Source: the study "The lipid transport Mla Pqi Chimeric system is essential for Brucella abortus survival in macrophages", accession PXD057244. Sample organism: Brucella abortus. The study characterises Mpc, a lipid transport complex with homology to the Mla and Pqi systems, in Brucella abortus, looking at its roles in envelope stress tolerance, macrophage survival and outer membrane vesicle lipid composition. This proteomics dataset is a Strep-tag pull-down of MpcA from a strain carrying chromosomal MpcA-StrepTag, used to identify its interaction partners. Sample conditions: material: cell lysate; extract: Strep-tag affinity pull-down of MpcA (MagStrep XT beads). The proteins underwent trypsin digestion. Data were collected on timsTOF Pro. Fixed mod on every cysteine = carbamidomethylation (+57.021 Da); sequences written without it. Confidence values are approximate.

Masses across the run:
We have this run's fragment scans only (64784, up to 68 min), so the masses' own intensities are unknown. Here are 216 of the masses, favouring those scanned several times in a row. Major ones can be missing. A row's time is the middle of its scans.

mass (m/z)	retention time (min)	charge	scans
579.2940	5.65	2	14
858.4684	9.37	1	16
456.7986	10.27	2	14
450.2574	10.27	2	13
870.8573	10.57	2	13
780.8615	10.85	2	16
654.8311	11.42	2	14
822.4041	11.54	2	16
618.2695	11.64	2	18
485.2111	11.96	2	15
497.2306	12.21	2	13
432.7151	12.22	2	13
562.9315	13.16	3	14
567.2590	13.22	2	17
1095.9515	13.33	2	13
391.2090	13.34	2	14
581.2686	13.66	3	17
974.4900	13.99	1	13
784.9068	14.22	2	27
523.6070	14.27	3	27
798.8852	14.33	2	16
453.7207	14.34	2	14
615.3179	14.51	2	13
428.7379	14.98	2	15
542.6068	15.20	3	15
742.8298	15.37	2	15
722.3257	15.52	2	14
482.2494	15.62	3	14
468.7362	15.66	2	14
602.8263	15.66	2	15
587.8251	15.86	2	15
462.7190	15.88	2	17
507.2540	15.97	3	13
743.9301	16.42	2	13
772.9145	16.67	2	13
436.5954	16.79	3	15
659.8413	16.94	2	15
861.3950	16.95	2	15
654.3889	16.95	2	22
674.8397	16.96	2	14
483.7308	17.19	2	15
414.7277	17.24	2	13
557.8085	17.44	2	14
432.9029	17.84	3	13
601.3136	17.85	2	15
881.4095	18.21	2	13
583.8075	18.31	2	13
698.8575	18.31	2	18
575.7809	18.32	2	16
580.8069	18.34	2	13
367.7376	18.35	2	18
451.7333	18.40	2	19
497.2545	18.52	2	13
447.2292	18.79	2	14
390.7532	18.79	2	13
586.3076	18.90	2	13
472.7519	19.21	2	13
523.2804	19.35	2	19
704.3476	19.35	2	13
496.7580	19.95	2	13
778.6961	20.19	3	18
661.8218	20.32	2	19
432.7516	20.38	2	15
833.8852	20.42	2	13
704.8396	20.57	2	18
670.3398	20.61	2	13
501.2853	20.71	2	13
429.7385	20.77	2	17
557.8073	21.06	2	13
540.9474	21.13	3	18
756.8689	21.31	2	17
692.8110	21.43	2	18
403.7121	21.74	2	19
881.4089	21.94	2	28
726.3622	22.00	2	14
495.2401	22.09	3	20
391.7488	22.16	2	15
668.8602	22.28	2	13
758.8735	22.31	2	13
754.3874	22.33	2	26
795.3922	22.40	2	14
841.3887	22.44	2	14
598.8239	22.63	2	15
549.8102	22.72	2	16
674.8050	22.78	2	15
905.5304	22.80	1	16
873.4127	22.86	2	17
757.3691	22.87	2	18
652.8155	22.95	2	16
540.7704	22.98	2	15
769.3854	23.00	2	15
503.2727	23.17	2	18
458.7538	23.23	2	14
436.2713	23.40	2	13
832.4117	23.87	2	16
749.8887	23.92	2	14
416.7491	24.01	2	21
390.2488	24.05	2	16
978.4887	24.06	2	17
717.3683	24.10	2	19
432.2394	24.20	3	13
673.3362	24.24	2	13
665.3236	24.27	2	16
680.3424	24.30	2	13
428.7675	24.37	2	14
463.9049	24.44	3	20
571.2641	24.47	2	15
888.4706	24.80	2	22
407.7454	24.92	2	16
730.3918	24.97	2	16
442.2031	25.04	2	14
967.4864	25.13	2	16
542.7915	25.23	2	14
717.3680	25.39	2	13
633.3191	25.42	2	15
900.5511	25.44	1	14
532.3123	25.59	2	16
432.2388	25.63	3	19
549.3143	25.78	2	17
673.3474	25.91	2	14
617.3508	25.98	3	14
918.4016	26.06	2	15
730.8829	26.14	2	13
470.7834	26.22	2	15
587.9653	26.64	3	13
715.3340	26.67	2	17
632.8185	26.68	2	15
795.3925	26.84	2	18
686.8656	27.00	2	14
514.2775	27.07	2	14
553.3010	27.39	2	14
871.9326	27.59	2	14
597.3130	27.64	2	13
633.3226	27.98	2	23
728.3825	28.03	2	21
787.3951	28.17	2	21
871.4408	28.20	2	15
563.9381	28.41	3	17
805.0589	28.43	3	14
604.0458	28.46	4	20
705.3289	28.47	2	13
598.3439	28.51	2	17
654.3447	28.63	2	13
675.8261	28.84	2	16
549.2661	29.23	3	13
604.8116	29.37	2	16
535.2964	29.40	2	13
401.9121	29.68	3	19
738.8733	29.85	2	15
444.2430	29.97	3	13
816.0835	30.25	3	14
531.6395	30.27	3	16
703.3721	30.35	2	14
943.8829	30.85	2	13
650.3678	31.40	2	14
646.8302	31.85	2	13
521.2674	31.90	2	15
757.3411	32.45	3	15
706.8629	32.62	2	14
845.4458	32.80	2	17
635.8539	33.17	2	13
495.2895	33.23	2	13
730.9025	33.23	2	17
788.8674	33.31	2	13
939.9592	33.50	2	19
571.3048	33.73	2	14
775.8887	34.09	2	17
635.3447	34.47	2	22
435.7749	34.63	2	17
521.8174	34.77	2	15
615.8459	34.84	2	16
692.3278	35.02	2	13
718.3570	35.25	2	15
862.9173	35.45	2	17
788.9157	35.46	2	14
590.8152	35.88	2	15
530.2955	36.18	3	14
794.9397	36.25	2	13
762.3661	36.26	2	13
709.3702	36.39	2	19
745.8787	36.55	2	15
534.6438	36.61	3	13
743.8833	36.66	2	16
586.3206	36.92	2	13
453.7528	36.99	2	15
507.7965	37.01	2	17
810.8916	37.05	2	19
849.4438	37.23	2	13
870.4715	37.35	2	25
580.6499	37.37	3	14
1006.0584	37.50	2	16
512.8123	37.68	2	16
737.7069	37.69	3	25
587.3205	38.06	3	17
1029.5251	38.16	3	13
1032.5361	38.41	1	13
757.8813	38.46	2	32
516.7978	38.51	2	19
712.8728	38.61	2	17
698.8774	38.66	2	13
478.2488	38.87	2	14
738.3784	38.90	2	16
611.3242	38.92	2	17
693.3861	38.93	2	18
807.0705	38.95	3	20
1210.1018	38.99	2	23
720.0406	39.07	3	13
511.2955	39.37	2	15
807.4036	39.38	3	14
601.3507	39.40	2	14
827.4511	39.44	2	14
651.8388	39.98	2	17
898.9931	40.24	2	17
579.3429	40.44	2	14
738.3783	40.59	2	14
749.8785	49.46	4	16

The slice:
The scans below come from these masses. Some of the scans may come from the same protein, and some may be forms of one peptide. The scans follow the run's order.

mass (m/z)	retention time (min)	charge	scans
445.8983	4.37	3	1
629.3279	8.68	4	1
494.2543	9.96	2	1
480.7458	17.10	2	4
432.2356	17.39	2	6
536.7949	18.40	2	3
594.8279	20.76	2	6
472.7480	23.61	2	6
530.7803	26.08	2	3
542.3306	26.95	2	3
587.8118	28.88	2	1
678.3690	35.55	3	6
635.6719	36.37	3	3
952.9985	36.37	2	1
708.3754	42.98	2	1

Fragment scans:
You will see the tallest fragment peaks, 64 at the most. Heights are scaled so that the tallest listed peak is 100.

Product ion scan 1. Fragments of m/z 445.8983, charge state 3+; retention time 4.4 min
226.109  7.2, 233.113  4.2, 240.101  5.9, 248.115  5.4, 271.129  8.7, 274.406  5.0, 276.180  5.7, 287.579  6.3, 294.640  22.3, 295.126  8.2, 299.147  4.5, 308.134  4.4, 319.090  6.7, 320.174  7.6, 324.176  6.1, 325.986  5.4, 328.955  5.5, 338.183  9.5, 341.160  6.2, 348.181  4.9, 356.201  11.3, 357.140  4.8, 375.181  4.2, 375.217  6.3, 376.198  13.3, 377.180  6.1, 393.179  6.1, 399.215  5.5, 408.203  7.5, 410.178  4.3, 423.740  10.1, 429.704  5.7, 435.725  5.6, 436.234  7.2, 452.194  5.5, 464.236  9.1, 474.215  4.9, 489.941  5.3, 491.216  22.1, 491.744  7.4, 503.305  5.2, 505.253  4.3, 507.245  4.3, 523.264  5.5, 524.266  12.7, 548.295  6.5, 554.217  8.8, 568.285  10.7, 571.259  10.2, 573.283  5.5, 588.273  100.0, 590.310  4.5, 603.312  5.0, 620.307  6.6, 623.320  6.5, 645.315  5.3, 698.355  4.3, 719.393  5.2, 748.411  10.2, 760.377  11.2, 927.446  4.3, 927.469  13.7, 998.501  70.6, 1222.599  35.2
Annotation: 376.198 (y4); 491.216 (y5 +D); 588.273 (y6 +P); 294.640 (y6++); 435.725 (y9++ +GPK); 927.469 (y10 +G); 464.236 (y10++); 998.501 (y11 +A); 568.285 (y12++ +H); 1222.599 (y13 +S); 408.203 (y13+++); 338.183 (b3 +ISH); 523.264 (b6 +AGG); 620.307 (b7 +P); 748.411 (b8 +K); 698.355 (y7-H2O); 320.174 (b3-H2O); 505.253 (b6-H2O); 357.140 (internal PDGS)
Call: ISHAGGPKPDGSGR
Estimated probability: 99%
Next best: nothing close
From: Hypothetical conserved protein (BruAb2_0394, Q578W1)

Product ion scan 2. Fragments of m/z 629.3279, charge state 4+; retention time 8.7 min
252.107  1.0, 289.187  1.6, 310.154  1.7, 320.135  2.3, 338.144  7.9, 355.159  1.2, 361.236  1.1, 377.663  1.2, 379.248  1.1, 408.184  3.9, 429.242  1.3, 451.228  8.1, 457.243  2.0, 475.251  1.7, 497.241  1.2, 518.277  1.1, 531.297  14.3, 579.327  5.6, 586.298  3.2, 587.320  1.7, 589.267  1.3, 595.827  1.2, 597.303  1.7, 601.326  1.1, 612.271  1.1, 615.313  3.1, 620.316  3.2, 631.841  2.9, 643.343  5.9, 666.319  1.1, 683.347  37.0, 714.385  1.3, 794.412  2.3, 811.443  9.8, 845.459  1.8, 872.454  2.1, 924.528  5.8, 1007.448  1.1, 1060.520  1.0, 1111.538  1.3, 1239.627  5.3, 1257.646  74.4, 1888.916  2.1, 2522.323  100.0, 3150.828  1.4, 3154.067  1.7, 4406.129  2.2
Annotation: no ion series assigned
Call: no peptide assigned

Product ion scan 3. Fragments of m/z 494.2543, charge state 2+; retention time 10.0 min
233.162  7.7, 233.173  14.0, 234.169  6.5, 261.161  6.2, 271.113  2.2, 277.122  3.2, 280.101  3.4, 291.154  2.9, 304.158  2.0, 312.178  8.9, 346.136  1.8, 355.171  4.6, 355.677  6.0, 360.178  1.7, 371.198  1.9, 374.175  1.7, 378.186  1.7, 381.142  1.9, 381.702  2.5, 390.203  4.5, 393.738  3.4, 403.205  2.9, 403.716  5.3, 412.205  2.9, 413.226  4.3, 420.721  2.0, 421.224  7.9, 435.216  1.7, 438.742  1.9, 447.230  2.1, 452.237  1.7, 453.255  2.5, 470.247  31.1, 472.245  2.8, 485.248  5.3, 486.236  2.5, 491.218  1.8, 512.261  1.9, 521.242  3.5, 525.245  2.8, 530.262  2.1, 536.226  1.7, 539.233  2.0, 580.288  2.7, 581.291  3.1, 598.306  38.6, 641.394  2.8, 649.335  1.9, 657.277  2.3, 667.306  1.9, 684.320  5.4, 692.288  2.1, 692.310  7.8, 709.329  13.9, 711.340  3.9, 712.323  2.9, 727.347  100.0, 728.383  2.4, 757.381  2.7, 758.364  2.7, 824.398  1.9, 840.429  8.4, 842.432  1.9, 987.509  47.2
Annotation: 312.178 (y2 +HR); 413.226 (y3 +T); 470.247 (y4 +G); 598.306 (y5 +Q); 727.347 (y6 +E); 840.429 (y7 +I); 420.721 (y7++); 261.161 (b2 +FI); 390.203 (b3 +E); 452.237 (y4-H2O); 355.171 (y6-H2O++); 412.205 (y7-NH3++); 233.162 (a2); 485.248 (p-H2O++)
Call: FIEQGTHR
Estimated probability: 99%
Next best: nothing close
From: Hypothetical conserved protein (BruAb2_0394, Q578W1)

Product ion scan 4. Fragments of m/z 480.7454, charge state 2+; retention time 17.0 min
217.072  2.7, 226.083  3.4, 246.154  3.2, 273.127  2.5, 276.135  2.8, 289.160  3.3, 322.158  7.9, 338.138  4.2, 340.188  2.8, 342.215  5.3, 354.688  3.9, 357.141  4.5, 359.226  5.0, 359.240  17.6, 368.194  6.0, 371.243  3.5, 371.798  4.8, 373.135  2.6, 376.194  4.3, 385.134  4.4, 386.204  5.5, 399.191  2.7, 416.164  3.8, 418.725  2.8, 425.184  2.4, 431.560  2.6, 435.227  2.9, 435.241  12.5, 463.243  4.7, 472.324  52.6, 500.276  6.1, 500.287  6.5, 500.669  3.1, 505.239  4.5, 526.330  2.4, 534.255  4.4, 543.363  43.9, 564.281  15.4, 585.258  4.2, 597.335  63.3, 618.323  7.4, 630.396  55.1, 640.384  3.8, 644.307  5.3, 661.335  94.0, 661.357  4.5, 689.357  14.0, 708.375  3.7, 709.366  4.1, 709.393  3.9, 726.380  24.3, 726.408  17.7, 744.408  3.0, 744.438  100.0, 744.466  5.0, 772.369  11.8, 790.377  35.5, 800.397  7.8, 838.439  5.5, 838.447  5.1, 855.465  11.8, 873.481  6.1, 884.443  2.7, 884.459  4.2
Annotation: 322.158 (y2 +M[Oxidation]R); 435.241 (y3 +L); 564.281 (y4 +E); 661.335 (y5 +P); 790.377 (y6 +E); 371.243 (y3-CH4SO); 500.287 (y4-CH4SO); 597.335 (y5-CH4SO); 644.307 (y5-NH3); 726.380 (y6-CH4SO); 772.369 (y6-H2O); 340.188 (internal PEL)
Call: AVEPELM[Oxidation]R
Estimated probability: 99%
Next best: nothing close
From: Small ribosomal subunit protein bS20 (rpsT, Q57A81)
Apparently also in the isolation window: SENSALLAR [z=2] - 359.240 (y3); 472.324 (y4); 543.363 (y5); 630.396 (y6); 744.438 (y7); 873.481 (y8)

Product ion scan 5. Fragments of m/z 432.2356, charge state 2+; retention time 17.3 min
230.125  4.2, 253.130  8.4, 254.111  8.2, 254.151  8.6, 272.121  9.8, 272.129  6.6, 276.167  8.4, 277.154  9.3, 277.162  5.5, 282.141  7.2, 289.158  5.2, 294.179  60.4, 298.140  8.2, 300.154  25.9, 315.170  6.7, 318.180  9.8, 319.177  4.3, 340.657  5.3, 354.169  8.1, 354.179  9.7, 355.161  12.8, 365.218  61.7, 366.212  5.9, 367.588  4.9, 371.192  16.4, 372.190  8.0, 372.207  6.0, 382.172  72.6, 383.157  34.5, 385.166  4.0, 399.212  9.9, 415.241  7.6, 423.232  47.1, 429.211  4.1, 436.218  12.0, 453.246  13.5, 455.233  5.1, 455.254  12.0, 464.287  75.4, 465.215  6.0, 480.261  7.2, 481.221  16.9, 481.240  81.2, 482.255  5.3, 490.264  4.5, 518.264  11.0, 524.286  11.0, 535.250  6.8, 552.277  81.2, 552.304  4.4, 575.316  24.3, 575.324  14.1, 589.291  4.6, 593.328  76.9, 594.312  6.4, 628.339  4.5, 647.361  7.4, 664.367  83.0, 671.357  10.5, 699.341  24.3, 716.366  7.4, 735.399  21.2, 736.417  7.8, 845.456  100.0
Annotation: 294.179 (y2 +FK); 365.218 (y3 +A); 464.287 (y4 +V); 593.328 (y5 +E); 664.367 (y6 +A); 735.399 (y7 +A); 277.154 (y2-NH3); 575.316 (y5-H2O); 253.130 (b3-H2O); 254.111 (b3-NH3); 382.172 (b4-H2O); 383.157 (b4-NH3); 481.240 (b5-H2O); 552.277 (b6-H2O); 699.341 (b7-H2O); 423.232 (p-H2O++); 300.154 (internal AEV); 318.180 (internal VAF); 371.192 (internal AAEV)
Call: QAAEVAFK
Estimated probability: 99%
Next best: nothing close
From: Small ribosomal subunit protein bS20 (rpsT, Q57A81)

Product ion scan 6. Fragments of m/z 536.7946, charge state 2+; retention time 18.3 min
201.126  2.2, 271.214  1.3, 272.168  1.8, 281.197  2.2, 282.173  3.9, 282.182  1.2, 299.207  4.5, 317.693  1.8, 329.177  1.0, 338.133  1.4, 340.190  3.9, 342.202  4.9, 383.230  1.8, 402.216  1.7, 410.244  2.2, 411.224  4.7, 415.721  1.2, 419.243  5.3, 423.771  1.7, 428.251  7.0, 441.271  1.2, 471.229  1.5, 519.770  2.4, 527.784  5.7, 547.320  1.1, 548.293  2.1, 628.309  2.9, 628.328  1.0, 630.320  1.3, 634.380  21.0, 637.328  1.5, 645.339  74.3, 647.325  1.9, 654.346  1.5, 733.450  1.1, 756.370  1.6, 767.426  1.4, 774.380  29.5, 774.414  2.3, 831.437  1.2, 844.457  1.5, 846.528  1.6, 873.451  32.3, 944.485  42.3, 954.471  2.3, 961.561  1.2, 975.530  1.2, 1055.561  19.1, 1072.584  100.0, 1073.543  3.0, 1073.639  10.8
Annotation: 419.243 (y3 +LMR); 645.339 (y5 +PE); 774.380 (y6 +E); 873.451 (y7 +V); 944.485 (y8 +A); 299.207 (b3 +KAV); 428.251 (b4 +E); 654.346 (b6 +PE); 767.426 (b7 +L); 402.216 (y3-NH3); 628.309 (y5-NH3); 756.370 (y6-H2O); 281.197 (b3-H2O); 282.182 (b3-NH3); 410.244 (b4-H2O); 411.224 (b4-NH3); 271.214 (a3); 527.784 (p-H2O++); 1072.584 (p); 471.229 (internal PELM)
Call: KAVEPELMR
Estimated probability: 99%
Next best: nothing close
From: Small ribosomal subunit protein bS20 (rpsT, Q57A81)

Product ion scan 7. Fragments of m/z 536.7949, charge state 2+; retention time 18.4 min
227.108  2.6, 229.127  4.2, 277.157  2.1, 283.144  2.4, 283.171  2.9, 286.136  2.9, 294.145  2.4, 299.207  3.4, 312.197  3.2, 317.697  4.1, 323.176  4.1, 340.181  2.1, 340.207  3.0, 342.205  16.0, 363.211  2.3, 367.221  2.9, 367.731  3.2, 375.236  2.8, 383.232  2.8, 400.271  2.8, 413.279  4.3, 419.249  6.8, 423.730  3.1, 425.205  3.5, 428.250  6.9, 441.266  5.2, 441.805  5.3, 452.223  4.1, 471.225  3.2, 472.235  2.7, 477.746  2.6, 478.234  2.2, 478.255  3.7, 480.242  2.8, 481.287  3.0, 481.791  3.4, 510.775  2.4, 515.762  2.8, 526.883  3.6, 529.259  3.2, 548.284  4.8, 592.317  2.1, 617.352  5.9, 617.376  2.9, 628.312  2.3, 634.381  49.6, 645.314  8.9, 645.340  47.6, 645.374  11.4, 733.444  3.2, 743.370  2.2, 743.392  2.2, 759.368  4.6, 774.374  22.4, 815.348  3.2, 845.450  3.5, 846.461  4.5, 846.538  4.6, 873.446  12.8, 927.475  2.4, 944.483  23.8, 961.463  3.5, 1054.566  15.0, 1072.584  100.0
Same precursor as scan 6 and at about the same time. Shared peaks include scan 6's b3, b4, y5, y6, y7 and y8.
Annotation: 548.284 (y4); 645.340 (y5 +P); 323.176 (y5++); 774.374 (y6 +E); 873.446 (y7 +V); 944.483 (y8 +A); 299.207 (b3 +KAV); 428.250 (b4 +E); 628.312 (y5-NH3); 1072.584 (p); 471.225 (internal PELM)
Call: KAVEPELMR
Estimated probability: 99%
Next best: nothing close
From: Small ribosomal subunit protein bS20 (rpsT, Q57A81)

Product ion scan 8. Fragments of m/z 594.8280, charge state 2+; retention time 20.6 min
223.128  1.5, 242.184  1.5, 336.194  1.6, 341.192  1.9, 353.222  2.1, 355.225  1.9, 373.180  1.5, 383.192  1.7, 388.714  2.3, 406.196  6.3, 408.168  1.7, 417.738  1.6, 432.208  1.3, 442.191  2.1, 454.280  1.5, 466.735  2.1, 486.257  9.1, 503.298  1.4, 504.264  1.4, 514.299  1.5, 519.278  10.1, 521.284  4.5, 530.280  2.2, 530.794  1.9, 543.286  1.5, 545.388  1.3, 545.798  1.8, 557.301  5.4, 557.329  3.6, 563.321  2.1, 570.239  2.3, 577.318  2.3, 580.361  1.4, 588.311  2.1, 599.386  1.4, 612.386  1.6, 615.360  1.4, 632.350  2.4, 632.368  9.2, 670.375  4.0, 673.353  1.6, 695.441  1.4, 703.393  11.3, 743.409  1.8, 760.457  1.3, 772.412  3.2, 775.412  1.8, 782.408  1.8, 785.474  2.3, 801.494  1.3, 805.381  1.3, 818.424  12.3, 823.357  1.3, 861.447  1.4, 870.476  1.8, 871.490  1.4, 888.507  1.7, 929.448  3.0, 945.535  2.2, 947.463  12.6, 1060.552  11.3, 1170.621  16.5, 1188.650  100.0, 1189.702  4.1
Annotation: 406.196 (y4); 519.278 (y5 +L); 632.368 (y6 +L); 703.393 (y7 +A); 818.424 (y8 +D); 947.463 (y9 +E); 1060.552 (y10 +L); 242.184 (b2 +KL); 486.257 (b4 +ED); 557.301 (b5 +A); 670.375 (b6 +L); 929.448 (y9-H2O); 353.222 (b3-H2O); 1188.650 (p)
Call: KLEDALLSGDK
Estimated probability: 99%
Next best: nothing close
From: Small ribosomal subunit protein bS20 (rpsT, Q57A81)

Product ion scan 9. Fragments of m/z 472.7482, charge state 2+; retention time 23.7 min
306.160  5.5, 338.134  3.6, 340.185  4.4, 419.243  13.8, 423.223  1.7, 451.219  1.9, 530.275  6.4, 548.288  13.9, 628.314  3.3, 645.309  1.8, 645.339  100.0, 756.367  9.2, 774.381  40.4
Against scan 4, the neutral mass is about 15.99 Da lighter. Moved by the same mass: scan 4's y2 to 306.160, y3 to 419.243, y4 to 548.288, y5 to 645.339, y6 to 774.381.
Annotation: 306.160 (y2 +MR); 419.243 (y3 +L); 548.288 (y4 +E); 645.339 (y5 +P); 774.381 (y6 +E); 530.275 (y4-H2O); 628.314 (y5-NH3); 756.367 (y6-H2O); 340.185 (internal PEL)
Call: AVEPELMR
Estimated probability: 99%
Next best: nothing close
From: Small ribosomal subunit protein bS20 (rpsT, Q57A81)

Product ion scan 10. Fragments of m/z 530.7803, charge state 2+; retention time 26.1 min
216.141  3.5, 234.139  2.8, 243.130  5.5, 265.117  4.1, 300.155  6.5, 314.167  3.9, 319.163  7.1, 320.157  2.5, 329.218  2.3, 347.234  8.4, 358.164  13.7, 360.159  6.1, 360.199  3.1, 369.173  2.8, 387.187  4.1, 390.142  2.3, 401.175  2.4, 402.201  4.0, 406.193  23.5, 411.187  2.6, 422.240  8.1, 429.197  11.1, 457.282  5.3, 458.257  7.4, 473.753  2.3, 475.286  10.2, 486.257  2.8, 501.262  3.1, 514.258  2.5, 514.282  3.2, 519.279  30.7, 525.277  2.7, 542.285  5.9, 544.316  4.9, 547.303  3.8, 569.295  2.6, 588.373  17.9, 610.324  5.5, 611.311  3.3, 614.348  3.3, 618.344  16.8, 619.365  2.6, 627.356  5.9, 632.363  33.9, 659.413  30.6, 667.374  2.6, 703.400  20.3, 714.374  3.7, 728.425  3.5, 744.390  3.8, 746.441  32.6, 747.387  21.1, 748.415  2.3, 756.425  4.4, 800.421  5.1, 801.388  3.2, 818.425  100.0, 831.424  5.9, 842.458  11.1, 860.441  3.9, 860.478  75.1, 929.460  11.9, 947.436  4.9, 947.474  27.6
Relative to scan 8, the neutral mass is about 128.10 Da lighter. Shared peaks include scan 8's y4, y5, y6, y7, y8 and y9. Shifted by that mass: that scan's b4 to 358.164 (b3 here), b5 to 429.197 (b4 here), b6 to 542.285 (b5 here).
Annotation: 319.163 (y3 +GDK); 406.193 (y4 +S); 519.279 (y5 +L); 632.363 (y6 +L); 703.400 (y7 +A); 818.425 (y8 +D); 947.474 (y9 +E); 243.130 (b2 +LE); 358.164 (b3 +D); 429.197 (b4 +A); 542.285 (b5 +L); 501.262 (y5-H2O); 614.348 (y6-H2O); 800.421 (y8-H2O); 801.388 (y8-NH3); 929.460 (y9-H2O); 411.187 (b4-H2O); 300.155 (internal DAL)
Call: LEDALLSGDK
Estimated probability: 99%
Next best: nothing close
From: Small ribosomal subunit protein bS20 (rpsT, Q57A81)

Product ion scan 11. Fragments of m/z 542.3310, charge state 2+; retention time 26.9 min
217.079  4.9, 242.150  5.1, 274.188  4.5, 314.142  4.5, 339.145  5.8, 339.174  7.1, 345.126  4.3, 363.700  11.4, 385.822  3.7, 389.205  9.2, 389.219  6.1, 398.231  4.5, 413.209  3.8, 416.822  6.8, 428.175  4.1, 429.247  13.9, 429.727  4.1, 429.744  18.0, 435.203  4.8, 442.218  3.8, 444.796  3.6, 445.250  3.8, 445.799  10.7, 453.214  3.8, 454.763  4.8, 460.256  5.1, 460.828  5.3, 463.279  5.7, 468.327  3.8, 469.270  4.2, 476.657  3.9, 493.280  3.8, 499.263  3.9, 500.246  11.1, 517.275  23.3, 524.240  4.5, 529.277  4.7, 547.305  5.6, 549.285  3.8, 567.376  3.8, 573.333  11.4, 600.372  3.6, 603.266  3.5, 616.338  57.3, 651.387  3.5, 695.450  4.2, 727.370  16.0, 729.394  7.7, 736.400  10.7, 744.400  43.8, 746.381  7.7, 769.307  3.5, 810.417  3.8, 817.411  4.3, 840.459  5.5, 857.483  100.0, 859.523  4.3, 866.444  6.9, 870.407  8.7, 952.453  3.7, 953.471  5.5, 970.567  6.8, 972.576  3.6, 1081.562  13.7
Annotation: 389.219 (y4); 517.275 (y5 +Q); 616.338 (y6 +V); 744.400 (y7 +Q); 857.483 (y8 +L); 429.247 (y8++); 970.567 (y9 +I); 468.327 (b4); 567.376 (b5 +V); 695.450 (b6 +Q); 500.246 (y5-NH3); 727.370 (y7-NH3); 840.459 (y8-NH3); 242.150 (internal LQ)
Call: LILQVQNAGK
Estimated probability: 99%
Next best: nothing close
From: Protein translocase subunit SecDF (secDF, P0C117)

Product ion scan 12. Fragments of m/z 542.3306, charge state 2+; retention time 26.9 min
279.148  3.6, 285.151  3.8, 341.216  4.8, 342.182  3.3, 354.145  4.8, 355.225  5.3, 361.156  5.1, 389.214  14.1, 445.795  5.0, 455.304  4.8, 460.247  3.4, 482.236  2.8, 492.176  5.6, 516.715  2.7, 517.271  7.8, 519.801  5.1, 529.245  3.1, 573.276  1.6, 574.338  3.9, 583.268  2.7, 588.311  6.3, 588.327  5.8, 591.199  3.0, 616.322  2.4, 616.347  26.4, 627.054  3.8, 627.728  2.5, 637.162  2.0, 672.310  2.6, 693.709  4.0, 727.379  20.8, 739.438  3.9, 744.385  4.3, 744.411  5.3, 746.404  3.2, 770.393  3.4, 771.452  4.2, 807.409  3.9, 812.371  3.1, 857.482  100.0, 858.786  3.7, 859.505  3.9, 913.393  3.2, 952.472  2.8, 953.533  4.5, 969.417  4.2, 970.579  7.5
Same precursor as scan 11 and at about the same time. Shared peaks include scan 11's y4, y5, y6, y7, y8 and y9.
Annotation: 389.214 (y4); 517.271 (y5 +Q); 616.347 (y6 +V); 744.411 (y7 +Q); 857.482 (y8 +L); 970.579 (y9 +I); 727.379 (y7-NH3); 953.533 (y9-NH3)
Call: LILQVQNAGK
Estimated probability: 99%
Next best: nothing close
From: Protein translocase subunit SecDF (secDF, P0C117)

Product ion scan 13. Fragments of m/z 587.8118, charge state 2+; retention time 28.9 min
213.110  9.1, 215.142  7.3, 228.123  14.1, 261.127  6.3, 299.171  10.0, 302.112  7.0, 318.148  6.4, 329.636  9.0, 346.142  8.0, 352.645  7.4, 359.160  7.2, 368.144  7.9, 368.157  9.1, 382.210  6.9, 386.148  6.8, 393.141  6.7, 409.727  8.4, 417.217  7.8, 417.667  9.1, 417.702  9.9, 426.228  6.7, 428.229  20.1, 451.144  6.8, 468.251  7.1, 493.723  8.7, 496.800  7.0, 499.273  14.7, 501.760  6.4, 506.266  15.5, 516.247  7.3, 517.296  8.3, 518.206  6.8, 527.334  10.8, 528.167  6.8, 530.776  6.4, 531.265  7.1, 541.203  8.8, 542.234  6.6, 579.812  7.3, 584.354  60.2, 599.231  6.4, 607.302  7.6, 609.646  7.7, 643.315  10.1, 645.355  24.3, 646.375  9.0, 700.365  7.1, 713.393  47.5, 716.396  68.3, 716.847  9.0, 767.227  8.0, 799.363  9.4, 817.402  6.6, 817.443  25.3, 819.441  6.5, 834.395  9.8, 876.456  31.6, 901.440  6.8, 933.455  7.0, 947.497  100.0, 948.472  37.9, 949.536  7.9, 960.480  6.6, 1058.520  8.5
Annotation: no ion series assigned
Call: unknown

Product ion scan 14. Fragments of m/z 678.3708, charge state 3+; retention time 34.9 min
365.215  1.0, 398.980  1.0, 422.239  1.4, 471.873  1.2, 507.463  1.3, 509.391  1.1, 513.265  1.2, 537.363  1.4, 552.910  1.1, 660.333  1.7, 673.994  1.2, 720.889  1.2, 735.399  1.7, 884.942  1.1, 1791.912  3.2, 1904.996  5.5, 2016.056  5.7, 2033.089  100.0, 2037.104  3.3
Annotation: 365.215 (y3 +AFK); 735.399 (y7); 1791.912 (y17); 1904.996 (y18 +L); 720.889 (b14++); 513.265 (b10-NH3++); 2033.089 (p)
Call: KLEDALLSGDKQAAEVAFK
Estimated probability: 90%
Next best: nothing close
From: Small ribosomal subunit protein bS20 (rpsT, Q57A81)

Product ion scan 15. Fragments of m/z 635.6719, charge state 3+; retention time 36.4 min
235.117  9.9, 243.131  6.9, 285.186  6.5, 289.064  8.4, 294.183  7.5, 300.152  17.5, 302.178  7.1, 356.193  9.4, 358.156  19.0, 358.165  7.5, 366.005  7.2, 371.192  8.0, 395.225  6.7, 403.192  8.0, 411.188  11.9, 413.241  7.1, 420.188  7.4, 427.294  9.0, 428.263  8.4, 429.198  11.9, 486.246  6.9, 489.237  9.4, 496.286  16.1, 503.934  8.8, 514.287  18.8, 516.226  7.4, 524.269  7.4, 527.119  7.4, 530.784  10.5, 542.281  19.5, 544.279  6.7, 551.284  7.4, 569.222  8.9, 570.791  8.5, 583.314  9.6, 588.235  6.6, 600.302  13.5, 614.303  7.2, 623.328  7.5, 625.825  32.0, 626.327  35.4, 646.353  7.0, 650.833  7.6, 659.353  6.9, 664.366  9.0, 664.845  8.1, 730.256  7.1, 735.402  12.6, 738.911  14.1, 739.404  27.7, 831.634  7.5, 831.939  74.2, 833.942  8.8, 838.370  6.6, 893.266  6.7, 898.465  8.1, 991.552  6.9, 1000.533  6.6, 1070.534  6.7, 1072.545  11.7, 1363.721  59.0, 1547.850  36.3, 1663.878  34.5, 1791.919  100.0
Compared with scan 10, this peptide measures about 844.45 Da heavier. The peaks in common include that scan's b2, b3, b4 and b5. Shifted by that mass: scan 10's y5 to 1363.721 (y13 here), y7 to 1547.850 (y15 here), y9 to 1791.919 (y17 here).
Annotation: 294.183 (y2 +FK); 664.366 (y6); 735.402 (y7 +A); 991.552 (y9 +KQ); 496.286 (y9++); 625.825 (y12++ +SGD); 1363.721 (y13 +L); 738.911 (y14++ +L); 1547.850 (y15 +A); 831.939 (y16++ +D); 1791.919 (y17 +E); 243.131 (b2 +LE); 358.165 (b3 +D); 429.198 (b4 +A); 542.281 (b5 +L); 646.353 (y6-H2O); 411.188 (b4-H2O); 524.269 (b5-H2O); 514.287 (a5); 371.192 (internal AAEV); 413.241 (internal DALL); 626.327 (y12++ iso1)
Call: LEDALLSGDKQAAEVAFK
Estimated probability: 99%
Next best: nothing close
From: Small ribosomal subunit protein bS20 (rpsT, Q57A81)

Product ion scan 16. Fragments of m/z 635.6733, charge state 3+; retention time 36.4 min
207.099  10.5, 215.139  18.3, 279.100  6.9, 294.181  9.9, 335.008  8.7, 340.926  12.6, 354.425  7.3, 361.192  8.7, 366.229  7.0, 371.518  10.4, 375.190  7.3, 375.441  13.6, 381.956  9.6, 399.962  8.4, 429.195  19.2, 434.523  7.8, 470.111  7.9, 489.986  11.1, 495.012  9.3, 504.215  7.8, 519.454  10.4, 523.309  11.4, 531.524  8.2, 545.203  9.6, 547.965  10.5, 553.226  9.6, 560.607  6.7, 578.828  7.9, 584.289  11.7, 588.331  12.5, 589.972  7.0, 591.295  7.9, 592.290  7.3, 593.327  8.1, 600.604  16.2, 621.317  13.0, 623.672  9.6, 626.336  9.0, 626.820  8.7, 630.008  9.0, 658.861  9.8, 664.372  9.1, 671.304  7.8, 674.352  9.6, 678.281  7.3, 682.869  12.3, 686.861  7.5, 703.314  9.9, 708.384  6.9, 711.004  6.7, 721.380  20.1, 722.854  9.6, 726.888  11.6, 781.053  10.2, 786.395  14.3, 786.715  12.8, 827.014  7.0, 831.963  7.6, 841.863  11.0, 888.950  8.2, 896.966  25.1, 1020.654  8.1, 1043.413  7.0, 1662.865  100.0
Same precursor as scan 15 and at about the same time. The peaks in common include that scan's b4, y2 and y6.
Annotation: 294.181 (y2 +FK); 593.327 (y5 +EVA); 664.372 (y6 +A); 1662.865 (y16); 429.195 (b4); 621.317 (b12++); 215.139 (a2)
Call: LEDALLSGDKQAAEVAFK
Estimated probability: 90%
Next best: nothing close
From: Small ribosomal subunit protein bS20 (rpsT, Q57A81)

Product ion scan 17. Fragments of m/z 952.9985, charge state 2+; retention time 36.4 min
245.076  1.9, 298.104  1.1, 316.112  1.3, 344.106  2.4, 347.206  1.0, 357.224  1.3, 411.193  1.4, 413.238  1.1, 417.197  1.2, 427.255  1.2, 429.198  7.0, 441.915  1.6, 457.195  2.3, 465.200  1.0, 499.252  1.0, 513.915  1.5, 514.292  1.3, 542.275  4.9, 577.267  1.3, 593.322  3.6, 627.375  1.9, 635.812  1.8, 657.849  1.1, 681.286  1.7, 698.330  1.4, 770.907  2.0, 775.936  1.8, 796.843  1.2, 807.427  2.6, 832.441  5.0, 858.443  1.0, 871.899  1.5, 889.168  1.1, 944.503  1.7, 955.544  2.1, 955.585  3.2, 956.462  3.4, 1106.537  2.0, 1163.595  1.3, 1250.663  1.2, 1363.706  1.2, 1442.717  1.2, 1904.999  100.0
Same neutral mass as scan 15, at another charge and at about the same time. The peaks in common include scan 15's b4, b5 and y13.
Annotation: 593.322 (y5); 1163.595 (y11); 1363.706 (y13 +LS); 429.198 (b4); 542.275 (b5 +L); 347.206 (y3-H2O)
Call: LEDALLSGDKQAAEVAFK
Estimated probability: 90%
Next best: nothing close
From: Small ribosomal subunit protein bS20 (rpsT, Q57A81)

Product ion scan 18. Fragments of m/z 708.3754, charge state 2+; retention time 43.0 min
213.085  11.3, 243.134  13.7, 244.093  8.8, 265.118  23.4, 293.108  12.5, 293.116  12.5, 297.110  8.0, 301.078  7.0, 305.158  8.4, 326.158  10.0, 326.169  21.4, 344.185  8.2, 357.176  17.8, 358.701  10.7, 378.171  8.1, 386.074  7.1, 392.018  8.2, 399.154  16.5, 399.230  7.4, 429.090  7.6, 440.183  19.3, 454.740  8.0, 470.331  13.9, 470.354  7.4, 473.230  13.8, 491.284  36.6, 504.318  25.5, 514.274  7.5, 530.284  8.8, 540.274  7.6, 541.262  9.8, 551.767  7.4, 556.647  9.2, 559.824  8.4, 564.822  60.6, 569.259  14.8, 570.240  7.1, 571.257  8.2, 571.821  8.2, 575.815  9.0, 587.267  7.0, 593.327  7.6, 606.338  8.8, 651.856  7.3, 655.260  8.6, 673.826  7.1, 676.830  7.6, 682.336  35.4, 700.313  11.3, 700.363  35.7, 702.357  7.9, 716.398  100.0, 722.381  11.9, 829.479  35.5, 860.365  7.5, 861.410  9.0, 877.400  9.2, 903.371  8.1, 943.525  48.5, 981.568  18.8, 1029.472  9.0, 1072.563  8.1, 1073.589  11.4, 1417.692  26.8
Annotation: 504.318 (y4); 716.398 (y6 +PD); 358.701 (y6++); 829.479 (y7 +L); 943.525 (y8 +N); 1072.563 (y9 +E); 593.327 (y10++ +L); 344.185 (b3 +ETL); 473.230 (b4 +E); 587.267 (b5 +N); 700.363 (b6 +L); 213.085 (b2-H2O); 326.169 (b3-H2O); 569.259 (b5-H2O); 570.240 (b5-NH3); 682.336 (b6-H2O); 243.134 (internal LE); 244.093 (internal EN); 357.176 (internal LEN)
Call: ETLENLPDFLPK
Estimated probability: 99%
Next best: nothing close
From: Protein translocase subunit SecDF (secDF, P0C117)

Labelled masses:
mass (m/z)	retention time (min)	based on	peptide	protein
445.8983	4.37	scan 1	ISHAGGPKPDGSGR	Hypothetical conserved protein (Q578W1)
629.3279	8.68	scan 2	no label	-
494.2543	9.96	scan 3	FIEQGTHR	Hypothetical conserved protein (Q578W1)
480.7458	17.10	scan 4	AVEPELM[Oxidation]R	rpsT
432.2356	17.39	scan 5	QAAEVAFK	rpsT
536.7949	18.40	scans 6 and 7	KAVEPELMR	rpsT
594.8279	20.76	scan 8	KLEDALLSGDK	rpsT
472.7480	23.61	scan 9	AVEPELMR	rpsT
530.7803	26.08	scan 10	LEDALLSGDK	rpsT
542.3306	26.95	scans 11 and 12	LILQVQNAGK	secDF
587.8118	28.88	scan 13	no label	-
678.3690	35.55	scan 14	KLEDALLSGDKQAAEVAFK	rpsT
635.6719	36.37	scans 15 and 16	LEDALLSGDKQAAEVAFK	rpsT
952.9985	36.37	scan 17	LEDALLSGDKQAAEVAFK	rpsT
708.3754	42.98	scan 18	ETLENLPDFLPK	secDF

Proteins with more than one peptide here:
- Scans 1 and 3: 2 peptides of Hypothetical conserved protein (BruAb2_0394, Q578W1). These scans cover residues 21-34 and 45-52 of its 95 residues.
- Scans 4, 5, 6, 7, 8, 9, 10, 14, 15, 16 and 17: 7 peptides of Small ribosomal subunit protein bS20 (rpsT, Q57A81). These scans cover residues 34-60 of its 88 residues.
- Scans 11, 12 and 18: 2 peptides of Protein translocase subunit SecDF (secDF, P0C117). These scans cover residues 31-42 and 57-66 of its 758 residues.